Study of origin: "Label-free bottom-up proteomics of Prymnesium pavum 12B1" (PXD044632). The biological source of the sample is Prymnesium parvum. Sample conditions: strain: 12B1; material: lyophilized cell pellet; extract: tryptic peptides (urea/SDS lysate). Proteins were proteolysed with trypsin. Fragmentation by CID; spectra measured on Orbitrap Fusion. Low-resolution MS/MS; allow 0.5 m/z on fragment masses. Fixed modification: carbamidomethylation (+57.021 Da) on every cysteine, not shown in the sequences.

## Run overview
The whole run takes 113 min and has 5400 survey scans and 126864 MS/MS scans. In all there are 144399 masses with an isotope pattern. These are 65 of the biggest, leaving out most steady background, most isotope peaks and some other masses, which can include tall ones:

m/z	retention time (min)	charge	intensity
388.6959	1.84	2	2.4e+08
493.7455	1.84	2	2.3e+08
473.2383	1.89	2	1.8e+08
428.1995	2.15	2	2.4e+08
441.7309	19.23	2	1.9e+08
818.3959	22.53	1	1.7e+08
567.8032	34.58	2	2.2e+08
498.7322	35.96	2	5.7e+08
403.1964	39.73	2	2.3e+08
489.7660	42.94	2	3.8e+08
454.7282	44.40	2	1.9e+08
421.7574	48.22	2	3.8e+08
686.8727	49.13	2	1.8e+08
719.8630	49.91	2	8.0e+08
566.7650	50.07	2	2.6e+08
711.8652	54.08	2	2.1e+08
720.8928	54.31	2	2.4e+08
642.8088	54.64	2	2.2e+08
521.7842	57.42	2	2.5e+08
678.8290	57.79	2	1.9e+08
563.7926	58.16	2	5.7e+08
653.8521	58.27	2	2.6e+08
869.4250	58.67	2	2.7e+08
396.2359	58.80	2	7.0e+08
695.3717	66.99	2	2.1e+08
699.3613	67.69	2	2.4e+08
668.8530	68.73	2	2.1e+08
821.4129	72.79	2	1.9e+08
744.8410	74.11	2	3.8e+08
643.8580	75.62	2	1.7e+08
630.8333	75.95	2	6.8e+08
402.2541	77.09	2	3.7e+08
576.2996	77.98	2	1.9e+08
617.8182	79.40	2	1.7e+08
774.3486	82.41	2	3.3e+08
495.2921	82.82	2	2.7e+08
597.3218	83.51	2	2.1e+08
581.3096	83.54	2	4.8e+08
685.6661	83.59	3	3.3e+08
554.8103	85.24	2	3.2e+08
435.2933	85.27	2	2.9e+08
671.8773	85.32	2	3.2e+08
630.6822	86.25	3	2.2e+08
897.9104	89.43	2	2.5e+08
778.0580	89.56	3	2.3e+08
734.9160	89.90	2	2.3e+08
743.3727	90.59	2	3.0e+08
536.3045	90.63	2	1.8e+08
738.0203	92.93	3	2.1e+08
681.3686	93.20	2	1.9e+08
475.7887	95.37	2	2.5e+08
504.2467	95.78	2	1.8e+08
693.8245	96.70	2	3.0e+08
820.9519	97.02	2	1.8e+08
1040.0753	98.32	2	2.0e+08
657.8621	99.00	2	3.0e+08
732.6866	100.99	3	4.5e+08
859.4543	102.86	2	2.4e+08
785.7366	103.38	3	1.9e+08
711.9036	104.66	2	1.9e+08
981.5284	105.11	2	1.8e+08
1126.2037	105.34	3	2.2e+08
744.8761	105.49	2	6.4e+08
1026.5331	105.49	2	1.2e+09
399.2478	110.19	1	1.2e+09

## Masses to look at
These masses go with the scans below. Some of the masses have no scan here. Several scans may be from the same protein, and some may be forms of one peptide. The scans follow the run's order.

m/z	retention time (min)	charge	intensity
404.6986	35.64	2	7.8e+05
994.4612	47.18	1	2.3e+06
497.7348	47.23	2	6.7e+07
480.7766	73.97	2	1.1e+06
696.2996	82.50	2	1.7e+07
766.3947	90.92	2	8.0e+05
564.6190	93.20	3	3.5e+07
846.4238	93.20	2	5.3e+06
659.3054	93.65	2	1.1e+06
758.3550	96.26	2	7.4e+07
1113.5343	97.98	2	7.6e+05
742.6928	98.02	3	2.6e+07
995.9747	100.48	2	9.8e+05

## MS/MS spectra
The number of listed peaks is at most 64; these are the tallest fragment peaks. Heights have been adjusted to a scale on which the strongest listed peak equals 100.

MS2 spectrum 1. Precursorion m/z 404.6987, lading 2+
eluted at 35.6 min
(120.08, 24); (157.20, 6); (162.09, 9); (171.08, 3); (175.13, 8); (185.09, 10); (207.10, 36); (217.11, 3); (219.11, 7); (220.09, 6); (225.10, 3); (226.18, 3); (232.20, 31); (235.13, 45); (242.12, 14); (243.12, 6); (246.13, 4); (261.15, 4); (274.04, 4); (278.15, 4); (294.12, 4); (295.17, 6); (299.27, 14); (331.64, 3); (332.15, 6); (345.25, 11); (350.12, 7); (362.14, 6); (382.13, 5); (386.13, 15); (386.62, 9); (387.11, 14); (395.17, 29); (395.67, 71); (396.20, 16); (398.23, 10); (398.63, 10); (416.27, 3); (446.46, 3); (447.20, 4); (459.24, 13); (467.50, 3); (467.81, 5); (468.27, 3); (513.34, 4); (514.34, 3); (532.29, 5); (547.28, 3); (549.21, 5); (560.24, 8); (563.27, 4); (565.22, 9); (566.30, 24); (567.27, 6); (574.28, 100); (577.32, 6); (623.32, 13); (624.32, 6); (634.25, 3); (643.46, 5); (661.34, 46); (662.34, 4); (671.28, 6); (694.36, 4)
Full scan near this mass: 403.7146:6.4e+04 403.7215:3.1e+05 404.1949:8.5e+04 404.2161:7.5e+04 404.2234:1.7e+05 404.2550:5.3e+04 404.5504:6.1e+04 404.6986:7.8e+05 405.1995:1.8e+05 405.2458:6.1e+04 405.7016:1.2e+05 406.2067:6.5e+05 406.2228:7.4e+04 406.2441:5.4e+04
Peak identities:
- y1, 175.13
- y2, 232.20
- y3, 345.25
- y4, 459.24
- y5, 574.28
- y6, 661.34
- b2, 235.13
- b3, 350.12
- b5, 577.32
- b6, 634.25
- y1-H2O, 157.20
- b2-H2O, 217.11
- b3-H2O, 332.15
- b4-NH3, 447.20
- b5-NH3, 560.24
- a2, 207.10
- parent-H2O++, 395.67
- y6 iso1, 662.34
Leading candidate: FSDNLGR (80%) or SFDNLGR (15%)
The fragments do not clearly separate these candidates.
Protein: U2A'/phosphoprotein 32 family A C-terminal domain-containing protein (AB1Y20_021760, A0AB34JM51), if the peptide is right

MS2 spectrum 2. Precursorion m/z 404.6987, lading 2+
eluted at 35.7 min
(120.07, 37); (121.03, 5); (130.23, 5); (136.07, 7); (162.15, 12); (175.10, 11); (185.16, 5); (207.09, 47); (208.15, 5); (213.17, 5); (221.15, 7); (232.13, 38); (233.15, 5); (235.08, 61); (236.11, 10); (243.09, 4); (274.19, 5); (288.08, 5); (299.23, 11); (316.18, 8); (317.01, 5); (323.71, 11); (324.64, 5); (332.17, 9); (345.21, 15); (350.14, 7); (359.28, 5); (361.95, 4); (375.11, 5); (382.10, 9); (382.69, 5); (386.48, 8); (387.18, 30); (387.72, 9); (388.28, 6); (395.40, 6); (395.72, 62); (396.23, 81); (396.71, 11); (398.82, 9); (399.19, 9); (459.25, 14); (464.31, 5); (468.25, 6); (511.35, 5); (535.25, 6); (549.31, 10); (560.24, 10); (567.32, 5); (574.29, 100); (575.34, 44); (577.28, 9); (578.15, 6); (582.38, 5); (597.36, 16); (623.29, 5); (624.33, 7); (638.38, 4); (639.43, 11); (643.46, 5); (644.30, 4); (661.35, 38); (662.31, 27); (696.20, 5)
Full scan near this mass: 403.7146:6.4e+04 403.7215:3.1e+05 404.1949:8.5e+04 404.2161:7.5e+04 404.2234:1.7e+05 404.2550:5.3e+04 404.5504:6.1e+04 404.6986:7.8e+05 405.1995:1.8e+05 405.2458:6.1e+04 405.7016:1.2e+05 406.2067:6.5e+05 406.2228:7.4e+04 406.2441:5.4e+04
Peak identities:
- y1, 175.10
- y2, 232.13
- y3, 345.21
- y4, 459.25
- y5, 574.29
- y6, 661.35
- b2, 235.08
- b3, 350.14
- b4, 464.31
- b5, 577.28
- b3-H2O, 332.17
- b5-NH3, 560.24
- a2, 207.09
- parent-H2O++, 395.72
- y5 iso1, 575.34
Leading candidate: FSDNLGR (70%) or SFDNLGR (20%)
The fragments do not clearly separate these candidates.
Protein: U2A'/phosphoprotein 32 family A C-terminal domain-containing protein (AB1Y20_021760, A0AB34JM51), if the peptide is right

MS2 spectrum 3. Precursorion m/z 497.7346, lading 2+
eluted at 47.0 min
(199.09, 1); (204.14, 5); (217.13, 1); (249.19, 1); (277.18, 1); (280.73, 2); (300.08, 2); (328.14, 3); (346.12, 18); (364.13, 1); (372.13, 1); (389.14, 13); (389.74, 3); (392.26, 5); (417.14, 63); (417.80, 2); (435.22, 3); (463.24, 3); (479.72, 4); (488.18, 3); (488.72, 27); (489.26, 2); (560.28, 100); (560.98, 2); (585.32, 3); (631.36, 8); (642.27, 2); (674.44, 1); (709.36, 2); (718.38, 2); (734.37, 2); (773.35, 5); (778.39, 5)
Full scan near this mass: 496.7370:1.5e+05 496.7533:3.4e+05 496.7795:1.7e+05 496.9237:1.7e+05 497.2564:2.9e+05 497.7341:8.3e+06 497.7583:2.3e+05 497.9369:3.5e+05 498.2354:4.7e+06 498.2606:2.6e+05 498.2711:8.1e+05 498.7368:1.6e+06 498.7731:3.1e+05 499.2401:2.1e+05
Peak identities:
- y2, 204.14
- y4, 392.26
- y5, 463.24
- y6, 560.28
- y7, 631.36
- y8, 778.39
- y8++, 389.74
- b4, 435.22
- b3-H2O, 346.12
- b4-H2O, 417.14
- b6-H2O, 585.32
- b8-H2O, 773.35
- parent-H2O++, 488.72
Leading candidate: ESFAPAGMGK (99%)
Protein: Light harvesting protein (AB1Y20_008348, A0AB34IR02)

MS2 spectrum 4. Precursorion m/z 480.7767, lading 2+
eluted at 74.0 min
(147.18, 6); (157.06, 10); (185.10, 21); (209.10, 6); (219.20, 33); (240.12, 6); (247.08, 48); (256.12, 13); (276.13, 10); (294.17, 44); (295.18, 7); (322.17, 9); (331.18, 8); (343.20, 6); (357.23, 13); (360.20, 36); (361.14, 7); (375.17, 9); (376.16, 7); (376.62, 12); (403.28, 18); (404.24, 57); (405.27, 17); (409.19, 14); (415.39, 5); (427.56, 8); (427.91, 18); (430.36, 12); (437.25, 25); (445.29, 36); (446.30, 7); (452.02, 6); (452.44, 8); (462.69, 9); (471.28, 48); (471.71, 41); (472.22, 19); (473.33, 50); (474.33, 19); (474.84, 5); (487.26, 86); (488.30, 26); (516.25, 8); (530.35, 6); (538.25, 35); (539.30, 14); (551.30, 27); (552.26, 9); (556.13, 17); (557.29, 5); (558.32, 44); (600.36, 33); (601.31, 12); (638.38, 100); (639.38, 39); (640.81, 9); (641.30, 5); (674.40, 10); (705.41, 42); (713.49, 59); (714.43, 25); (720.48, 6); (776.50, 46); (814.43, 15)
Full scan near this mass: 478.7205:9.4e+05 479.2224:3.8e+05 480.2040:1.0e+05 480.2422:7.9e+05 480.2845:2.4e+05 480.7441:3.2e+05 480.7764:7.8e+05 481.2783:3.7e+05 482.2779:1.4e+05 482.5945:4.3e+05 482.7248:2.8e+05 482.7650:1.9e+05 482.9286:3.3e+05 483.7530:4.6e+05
Peak identities:
- y1, 147.18
- y3, 331.18
- y4, 445.29
- y5, 558.32
- y6, 705.41
- y7, 776.50
- y8++, 437.25
- b2, 185.10
- b3, 256.12
- b4, 403.28
- b5, 516.25
- b8, 814.43
- a2, 157.06
- a4, 375.17
- parent-H2O++, 471.28
- y4 iso1, 446.30
Leading candidate: SPAFINALK (99%)
Protein: U2A'/phosphoprotein 32 family A C-terminal domain-containing protein (AB1Y20_021760, A0AB34JM51)

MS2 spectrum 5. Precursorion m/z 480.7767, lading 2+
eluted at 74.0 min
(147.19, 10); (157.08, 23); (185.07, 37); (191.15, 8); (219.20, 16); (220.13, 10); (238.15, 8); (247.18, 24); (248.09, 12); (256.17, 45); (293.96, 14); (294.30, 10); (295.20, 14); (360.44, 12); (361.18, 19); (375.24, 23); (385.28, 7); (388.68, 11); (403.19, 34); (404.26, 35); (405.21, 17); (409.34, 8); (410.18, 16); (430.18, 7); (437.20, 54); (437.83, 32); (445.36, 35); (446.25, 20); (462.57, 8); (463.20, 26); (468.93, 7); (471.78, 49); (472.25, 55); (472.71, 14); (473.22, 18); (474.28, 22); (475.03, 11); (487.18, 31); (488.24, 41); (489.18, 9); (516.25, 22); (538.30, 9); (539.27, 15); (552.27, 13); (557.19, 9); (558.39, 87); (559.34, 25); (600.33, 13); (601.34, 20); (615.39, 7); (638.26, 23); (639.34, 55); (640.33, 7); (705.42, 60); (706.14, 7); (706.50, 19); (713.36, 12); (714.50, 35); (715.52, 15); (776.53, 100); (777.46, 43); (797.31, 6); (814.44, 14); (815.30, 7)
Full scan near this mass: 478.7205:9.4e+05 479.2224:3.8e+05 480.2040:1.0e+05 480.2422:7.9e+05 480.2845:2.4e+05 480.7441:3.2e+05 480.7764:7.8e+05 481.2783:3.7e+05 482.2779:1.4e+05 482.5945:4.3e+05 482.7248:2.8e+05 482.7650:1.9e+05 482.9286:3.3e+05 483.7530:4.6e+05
Same precursor as scan 4 and at about the same time. The peaks in common include that scan's b5, b8, y1, y4, y5, y6, y7 and y8++.
Peak identities:
- y1, 147.19
- y4, 445.36
- y5, 558.39
- y6, 705.42
- y7, 776.53
- y8++, 437.20
- b2, 185.07
- b3, 256.17
- b4, 403.19
- b5, 516.25
- b8, 814.44
- b3-H2O, 238.15
- b4-H2O, 385.28
- b8-NH3, 797.31
- a2, 157.08
- a4, 375.24
- parent-H2O++, 471.78
- y5 iso1, 559.34
- y7 iso1, 777.46
- b8 iso1, 815.30
Leading candidate: SPAFINALK (99%)
Protein: U2A'/phosphoprotein 32 family A C-terminal domain-containing protein (AB1Y20_021760, A0AB34JM51)

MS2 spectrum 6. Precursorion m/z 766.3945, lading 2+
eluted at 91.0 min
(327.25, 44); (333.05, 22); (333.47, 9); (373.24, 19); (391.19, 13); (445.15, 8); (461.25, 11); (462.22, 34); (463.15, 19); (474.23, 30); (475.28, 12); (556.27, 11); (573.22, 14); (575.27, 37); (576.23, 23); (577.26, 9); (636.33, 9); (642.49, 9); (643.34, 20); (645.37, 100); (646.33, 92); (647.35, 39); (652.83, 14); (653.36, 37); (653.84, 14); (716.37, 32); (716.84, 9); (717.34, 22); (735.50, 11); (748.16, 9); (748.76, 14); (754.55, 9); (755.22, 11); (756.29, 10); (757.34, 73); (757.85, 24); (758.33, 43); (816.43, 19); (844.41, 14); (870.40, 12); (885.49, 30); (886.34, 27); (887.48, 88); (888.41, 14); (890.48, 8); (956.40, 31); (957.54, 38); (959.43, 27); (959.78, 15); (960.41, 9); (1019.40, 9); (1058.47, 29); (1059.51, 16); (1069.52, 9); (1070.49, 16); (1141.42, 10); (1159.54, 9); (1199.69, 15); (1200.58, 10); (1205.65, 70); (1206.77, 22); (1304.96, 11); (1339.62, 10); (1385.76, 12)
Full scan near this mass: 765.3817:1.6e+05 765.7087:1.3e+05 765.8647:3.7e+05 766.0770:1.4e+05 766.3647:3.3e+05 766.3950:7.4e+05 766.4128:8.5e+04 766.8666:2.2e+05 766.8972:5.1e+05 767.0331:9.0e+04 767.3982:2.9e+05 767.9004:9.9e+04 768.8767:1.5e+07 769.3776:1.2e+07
Peak identities:
- y2, 333.05
- y3, 461.25
- y5, 645.37
- y6, 716.37
- y7, 844.41
- y8, 959.43
- y9, 1058.47
- y10, 1205.65
- y11++, 652.83
- b3, 327.25
- b4, 474.23
- b5, 573.22
- b7, 816.43
- b8, 887.48
- b11, 1199.69
- b12, 1385.76
- b5-NH3, 556.27
- b8-NH3, 870.40
- parent-H2O++, 757.34
- b4 iso1, 475.28
- b8 iso1, 888.41
- y9 iso1, 1059.51
- b11 iso1, 1200.58
- y10 iso1, 1206.77
Leading candidate: NLVFVDQAPSQWK (99%)
Protein: AB hydrolase-1 domain-containing protein (AB1Y20_018275, A0AB34JRS7)

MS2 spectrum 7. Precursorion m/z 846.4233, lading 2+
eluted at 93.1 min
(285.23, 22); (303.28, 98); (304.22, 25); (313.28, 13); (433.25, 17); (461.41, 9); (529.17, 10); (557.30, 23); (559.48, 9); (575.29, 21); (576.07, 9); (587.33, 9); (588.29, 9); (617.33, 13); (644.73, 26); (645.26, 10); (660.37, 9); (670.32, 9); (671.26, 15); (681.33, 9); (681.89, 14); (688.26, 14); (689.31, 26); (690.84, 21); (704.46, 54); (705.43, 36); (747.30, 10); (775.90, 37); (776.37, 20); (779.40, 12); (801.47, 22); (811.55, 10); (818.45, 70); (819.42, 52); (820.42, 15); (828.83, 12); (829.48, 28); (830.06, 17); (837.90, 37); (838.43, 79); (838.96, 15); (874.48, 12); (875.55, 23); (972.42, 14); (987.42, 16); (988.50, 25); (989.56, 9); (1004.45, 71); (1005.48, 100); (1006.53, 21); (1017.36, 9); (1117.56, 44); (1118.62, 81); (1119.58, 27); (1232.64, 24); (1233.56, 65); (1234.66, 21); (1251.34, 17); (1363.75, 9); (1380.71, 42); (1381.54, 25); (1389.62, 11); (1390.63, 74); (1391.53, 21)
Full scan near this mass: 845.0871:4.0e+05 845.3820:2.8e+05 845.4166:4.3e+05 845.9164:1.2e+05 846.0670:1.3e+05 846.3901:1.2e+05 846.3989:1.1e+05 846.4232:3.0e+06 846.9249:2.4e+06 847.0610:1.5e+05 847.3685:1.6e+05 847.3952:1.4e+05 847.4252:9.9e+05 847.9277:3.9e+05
Peak identities:
- y2, 303.28
- y6, 704.46
- y7, 818.45
- y8, 1004.45
- y9, 1117.56
- y9++, 559.48
- y10, 1232.64
- b4, 313.28
- b6, 575.29
- b7, 688.26
- b8, 874.48
- b9, 988.50
- b13, 1389.62
- b6-H2O, 557.30
- b7-H2O, 670.32
- a7, 660.37
- a4 or y2-H2O, 285.23
- parent-H2O++, 837.90
- b9 iso1, 989.56
Leading candidate: AAGLFDLWNGQTDKR (99%)
Protein: Light harvesting protein (AB1Y20_008348, A0AB34IR02)

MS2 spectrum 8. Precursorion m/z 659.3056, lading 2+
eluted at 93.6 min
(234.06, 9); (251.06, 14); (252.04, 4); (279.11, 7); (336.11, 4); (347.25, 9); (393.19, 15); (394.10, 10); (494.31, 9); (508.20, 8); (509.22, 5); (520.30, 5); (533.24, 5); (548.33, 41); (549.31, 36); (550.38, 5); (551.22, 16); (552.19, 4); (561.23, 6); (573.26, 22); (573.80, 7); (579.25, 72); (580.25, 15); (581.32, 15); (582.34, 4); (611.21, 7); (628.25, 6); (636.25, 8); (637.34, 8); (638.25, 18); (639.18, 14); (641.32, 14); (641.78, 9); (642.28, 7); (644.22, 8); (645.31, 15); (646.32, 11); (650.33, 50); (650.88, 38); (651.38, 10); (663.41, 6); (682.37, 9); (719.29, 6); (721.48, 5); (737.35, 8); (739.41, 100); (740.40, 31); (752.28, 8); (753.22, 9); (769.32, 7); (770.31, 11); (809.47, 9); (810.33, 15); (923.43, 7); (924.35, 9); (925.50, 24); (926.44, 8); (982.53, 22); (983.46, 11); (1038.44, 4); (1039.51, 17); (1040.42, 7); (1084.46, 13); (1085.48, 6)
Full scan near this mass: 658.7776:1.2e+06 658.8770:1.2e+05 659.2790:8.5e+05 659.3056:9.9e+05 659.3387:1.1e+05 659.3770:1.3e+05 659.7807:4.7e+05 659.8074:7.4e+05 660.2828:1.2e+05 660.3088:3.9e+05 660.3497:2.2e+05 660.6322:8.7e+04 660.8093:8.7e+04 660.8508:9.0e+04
Peak identities:
- y2, 234.06
- y3, 347.25
- y4, 494.31
- y5, 581.32
- y6, 682.37
- y7, 739.41
- y8, 925.50
- y9, 982.53
- y10++, 573.26
- b3, 336.11
- b4, 393.19
- b5, 579.25
- b6, 636.25
- b7, 737.35
- b10, 1084.46
- y7-H2O, 721.48
- b5-H2O, 561.23
- b7-H2O, 719.29
- a5, 551.22
- parent-H2O++, 650.33
- b5 iso1, 580.25
- y5 iso1, 582.34
- y7 iso1, 740.40
- y8 iso1, 926.44
- y9 iso1, 983.46
- b10 iso1, 1085.48
Leading candidate: GDYGWGTSFLSK (99%)
Protein: Light harvesting protein (AB1Y20_008348, A0AB34IR02)

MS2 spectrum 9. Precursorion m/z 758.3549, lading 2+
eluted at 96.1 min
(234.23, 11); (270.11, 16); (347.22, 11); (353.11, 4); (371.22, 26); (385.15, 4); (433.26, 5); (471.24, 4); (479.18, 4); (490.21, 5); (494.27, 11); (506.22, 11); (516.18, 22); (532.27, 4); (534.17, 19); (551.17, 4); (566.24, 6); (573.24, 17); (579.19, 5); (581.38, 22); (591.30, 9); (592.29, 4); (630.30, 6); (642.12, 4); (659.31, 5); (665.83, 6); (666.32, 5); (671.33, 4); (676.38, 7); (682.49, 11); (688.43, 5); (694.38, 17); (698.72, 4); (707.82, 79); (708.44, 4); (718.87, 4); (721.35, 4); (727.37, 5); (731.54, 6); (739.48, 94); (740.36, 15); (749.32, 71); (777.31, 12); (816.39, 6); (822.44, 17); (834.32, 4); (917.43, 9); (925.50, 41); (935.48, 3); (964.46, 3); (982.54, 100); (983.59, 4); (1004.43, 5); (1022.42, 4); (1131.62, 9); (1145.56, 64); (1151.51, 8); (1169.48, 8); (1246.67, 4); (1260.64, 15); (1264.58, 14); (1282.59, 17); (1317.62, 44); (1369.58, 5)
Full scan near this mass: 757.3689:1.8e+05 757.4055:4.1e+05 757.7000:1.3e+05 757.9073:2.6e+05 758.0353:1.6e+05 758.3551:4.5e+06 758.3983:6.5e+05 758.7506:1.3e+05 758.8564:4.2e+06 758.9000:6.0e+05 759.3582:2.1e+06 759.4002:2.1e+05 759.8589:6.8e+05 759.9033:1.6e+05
Compared with scan 8, this peptide measures about 198.10 Da heavier. Recurring here: scan 8's y2, y3, y4, y5, y6, y7, y8 and y9. Moved by the same mass: that scan's b3 to 534.17 (b5 here), b4 to 591.30 (b6 here), b5 to 777.31 (b7 here), b6 to 834.32 (b8 here), b7 to 935.48 (b9 here).
Peak identities:
- y2, 234.23
- y3, 347.22
- y4, 494.27
- y5, 581.38
- y6, 682.49
- y7, 739.48
- y8, 925.50
- y9, 982.54
- y10, 1145.56
- y11, 1260.64
- y12, 1317.62
- y12++, 659.31
- y13++, 707.82
- b4, 371.22
- b5, 534.17
- b6, 591.30
- b7, 777.31
- b8, 834.32
- b9, 935.48
- b10, 1022.42
- b11, 1169.48
- b12, 1282.59
- b13, 1369.58
- y7-H2O, 721.35
- y9-H2O, 964.46
- b4-H2O, 353.11
- b5-H2O, 516.18
- b6-H2O, 573.24
- b8-H2O, 816.39
- b9-H2O, 917.43
- b10-H2O, 1004.43
- b11-H2O, 1151.51
- b12-H2O, 1264.58
- a5, 506.22
- parent-H2O++, 749.32
- b6 iso1, 592.29
- y7 iso1, 740.36
- y9 iso1, 983.59
Leading candidate: TPGDYGWGTSFLSK (99%)
Protein: Light harvesting protein (AB1Y20_008348, A0AB34IR02)

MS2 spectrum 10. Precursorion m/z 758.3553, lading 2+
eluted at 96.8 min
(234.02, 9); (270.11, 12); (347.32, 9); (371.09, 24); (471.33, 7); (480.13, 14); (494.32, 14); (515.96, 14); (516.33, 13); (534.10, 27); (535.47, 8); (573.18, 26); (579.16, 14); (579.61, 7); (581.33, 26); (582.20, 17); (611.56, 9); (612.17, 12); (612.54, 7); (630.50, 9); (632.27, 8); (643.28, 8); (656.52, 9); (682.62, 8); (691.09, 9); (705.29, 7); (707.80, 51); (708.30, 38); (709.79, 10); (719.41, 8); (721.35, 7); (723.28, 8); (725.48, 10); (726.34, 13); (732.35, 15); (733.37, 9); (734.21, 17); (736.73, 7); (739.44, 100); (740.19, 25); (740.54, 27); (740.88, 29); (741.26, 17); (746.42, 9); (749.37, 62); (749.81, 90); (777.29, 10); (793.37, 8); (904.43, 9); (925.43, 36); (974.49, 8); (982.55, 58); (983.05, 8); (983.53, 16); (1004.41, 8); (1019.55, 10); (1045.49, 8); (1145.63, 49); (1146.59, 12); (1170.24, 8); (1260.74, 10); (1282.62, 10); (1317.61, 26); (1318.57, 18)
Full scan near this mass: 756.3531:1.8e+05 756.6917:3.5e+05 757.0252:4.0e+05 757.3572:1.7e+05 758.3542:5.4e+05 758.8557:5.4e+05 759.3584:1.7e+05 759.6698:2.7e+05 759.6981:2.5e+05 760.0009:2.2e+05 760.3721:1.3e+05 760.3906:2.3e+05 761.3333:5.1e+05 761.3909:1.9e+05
The same precursor as scan 9. Recurring here: that scan's y4, y5, y7, y8, y9, y10, y12 and y13++.
Peak identities:
- y2, 234.02
- y3, 347.32
- y4, 494.32
- y5, 581.33
- y7, 739.44
- y8, 925.43
- y9, 982.55
- y10, 1145.63
- y12, 1317.61
- y13++, 707.80
- b4, 371.09
- b5, 534.10
- b7, 777.29
- b12, 1282.62
- y7-H2O, 721.35
- b6-H2O, 573.18
- b10-H2O, 1004.41
- parent-H2O++, 749.81
- y10 iso1, 1146.59
- y12 iso1, 1318.57
Leading candidate: TPGDYGWGTSFLSK (99%)
Protein: Light harvesting protein (AB1Y20_008348, A0AB34IR02)

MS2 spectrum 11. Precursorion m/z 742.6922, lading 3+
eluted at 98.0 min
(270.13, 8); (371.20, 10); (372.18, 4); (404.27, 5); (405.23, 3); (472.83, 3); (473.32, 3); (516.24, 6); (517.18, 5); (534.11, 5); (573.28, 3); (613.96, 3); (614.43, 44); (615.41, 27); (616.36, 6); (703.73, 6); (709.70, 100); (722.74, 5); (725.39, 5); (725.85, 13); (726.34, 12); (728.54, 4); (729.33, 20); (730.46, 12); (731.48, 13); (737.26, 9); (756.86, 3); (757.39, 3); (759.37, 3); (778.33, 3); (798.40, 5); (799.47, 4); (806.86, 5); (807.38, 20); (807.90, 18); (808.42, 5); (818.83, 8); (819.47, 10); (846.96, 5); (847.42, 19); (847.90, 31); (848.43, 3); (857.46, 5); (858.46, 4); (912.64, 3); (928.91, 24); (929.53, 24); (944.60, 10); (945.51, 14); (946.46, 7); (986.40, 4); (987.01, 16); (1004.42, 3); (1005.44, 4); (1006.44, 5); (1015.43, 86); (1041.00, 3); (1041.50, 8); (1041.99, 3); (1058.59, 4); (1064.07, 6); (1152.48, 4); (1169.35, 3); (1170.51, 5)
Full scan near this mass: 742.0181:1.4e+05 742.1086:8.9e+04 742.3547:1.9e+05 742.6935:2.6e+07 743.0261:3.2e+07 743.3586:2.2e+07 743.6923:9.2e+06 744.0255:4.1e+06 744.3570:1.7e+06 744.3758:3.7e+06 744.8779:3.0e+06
Peak identities:
- y4, 404.27
- y6, 614.43
- y7, 729.33
- y8, 857.46
- y9, 944.60
- y14++, 725.85
- y17++, 928.91
- b4, 371.20
- b5-H2O, 516.24
- b6-H2O, 573.28
- b7-H2O, 759.37
- b10-H2O, 1004.42
Leading candidate: TPGDYGWGTSFLSKDPIAADK (99%)
Protein: Light harvesting protein (AB1Y20_008348, A0AB34IR02)

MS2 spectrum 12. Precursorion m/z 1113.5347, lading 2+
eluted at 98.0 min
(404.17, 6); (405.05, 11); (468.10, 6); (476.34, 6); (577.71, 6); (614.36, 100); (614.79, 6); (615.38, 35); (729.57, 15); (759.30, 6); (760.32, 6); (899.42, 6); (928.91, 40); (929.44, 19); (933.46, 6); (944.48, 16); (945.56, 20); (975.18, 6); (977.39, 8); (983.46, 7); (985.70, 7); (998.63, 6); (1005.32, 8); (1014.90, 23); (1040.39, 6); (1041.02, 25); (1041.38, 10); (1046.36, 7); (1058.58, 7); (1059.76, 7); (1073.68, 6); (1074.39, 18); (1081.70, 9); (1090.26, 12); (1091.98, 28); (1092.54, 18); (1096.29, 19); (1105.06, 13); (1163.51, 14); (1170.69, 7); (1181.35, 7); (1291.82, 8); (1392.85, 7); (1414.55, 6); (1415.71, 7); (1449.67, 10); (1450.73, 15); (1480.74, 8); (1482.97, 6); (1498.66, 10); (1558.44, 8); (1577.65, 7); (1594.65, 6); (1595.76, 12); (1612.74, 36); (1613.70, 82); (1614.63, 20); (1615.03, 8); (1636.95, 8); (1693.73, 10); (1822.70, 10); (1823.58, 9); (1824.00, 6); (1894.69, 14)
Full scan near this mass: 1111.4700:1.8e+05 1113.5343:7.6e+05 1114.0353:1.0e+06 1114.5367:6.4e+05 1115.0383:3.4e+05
The same neutral mass as scan 11, in a different charge state and at about the same time. Recurring here: scan 11's y4, y6, y7, y9 and y17++.
Peak identities:
- y4, 404.17
- y6, 614.36
- y7, 729.57
- y9, 944.48
- y12, 1291.82
- y13, 1392.85
- y14, 1449.67
- y17++, 928.91
- y19++, 1014.90
- b15, 1612.74
- b17, 1822.70
- b7-H2O, 759.30
- b7-NH3, 760.32
- b14-NH3, 1480.74
- b15-H2O, 1594.65
- b15-NH3, 1595.76
- b17 iso1, 1823.58
Leading candidate: TPGDYGWGTSFLSKDPIAADK (98%)
Protein: Light harvesting protein (AB1Y20_008348, A0AB34IR02)

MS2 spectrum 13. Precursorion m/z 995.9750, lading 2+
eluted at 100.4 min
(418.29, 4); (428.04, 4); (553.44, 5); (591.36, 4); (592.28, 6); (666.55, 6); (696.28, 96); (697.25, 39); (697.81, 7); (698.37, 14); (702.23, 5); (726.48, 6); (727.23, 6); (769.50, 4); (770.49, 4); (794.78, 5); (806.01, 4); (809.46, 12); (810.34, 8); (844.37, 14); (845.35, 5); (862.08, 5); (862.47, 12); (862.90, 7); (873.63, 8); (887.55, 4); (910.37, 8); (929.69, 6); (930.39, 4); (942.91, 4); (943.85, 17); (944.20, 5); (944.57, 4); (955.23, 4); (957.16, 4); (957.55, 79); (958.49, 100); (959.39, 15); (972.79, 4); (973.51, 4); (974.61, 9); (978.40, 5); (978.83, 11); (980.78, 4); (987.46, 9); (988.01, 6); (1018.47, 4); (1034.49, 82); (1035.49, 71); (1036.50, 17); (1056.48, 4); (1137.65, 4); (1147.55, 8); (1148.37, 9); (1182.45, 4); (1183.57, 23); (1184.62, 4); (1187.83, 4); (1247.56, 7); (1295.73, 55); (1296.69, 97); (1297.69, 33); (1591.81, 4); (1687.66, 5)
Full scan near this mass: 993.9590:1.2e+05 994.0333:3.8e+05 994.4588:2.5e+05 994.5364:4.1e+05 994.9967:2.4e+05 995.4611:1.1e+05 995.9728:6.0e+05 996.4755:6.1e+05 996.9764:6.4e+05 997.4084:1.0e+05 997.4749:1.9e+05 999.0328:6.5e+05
Peak identities:
- y6, 696.28
- y7, 809.46
- y10, 1034.49
- y11, 1147.55
- y18++, 930.39
- b8, 844.37
- b9, 957.55
- b12, 1182.45
- b13, 1295.73
- b18++, 943.85
- b5-H2O, 428.04
- b16-H2O, 1591.81
- a5, 418.29
- y7 iso1, 810.34
- b8 iso1, 845.35
Leading candidate: MGVASNHFIPGALPGCIYS (90%)
Protein: Light harvesting protein (AB1Y20_008348, A0AB34IR02)

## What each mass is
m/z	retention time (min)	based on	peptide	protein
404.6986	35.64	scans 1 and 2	FSDNLGR (uncertain)	U2A'/phosphoprotein 32 family A C-terminal domain-containing protein (A0AB34JM51), if the peptide is right
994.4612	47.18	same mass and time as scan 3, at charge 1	ESFAPAGMGK	Light harvesting protein (A0AB34IR02)
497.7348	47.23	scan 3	ESFAPAGMGK	Light harvesting protein (A0AB34IR02)
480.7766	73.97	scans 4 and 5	SPAFINALK	U2A'/phosphoprotein 32 family A C-terminal domain-containing protein (A0AB34JM51)
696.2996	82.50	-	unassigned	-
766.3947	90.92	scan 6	NLVFVDQAPSQWK	AB hydrolase-1 domain-containing protein (A0AB34JRS7)
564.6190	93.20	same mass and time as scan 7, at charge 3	AAGLFDLWNGQTDKR	Light harvesting protein (A0AB34IR02)
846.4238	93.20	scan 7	AAGLFDLWNGQTDKR	Light harvesting protein (A0AB34IR02)
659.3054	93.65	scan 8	GDYGWGTSFLSK	Light harvesting protein (A0AB34IR02)
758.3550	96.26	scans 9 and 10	TPGDYGWGTSFLSK	Light harvesting protein (A0AB34IR02)
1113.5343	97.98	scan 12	TPGDYGWGTSFLSKDPIAADK	Light harvesting protein (A0AB34IR02)
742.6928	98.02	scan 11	TPGDYGWGTSFLSKDPIAADK	Light harvesting protein (A0AB34IR02)
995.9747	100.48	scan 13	MGVASNHFIPGALPGCIYS	Light harvesting protein (A0AB34IR02)

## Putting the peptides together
- Scans 3, 7, 8, 9, 10, 11, 12 and 13: 6 peptides of Light harvesting protein (AB1Y20_008348, A0AB34IR02). These scans cover residues 40-49, 170-205 and 222-240 of its 240 residues.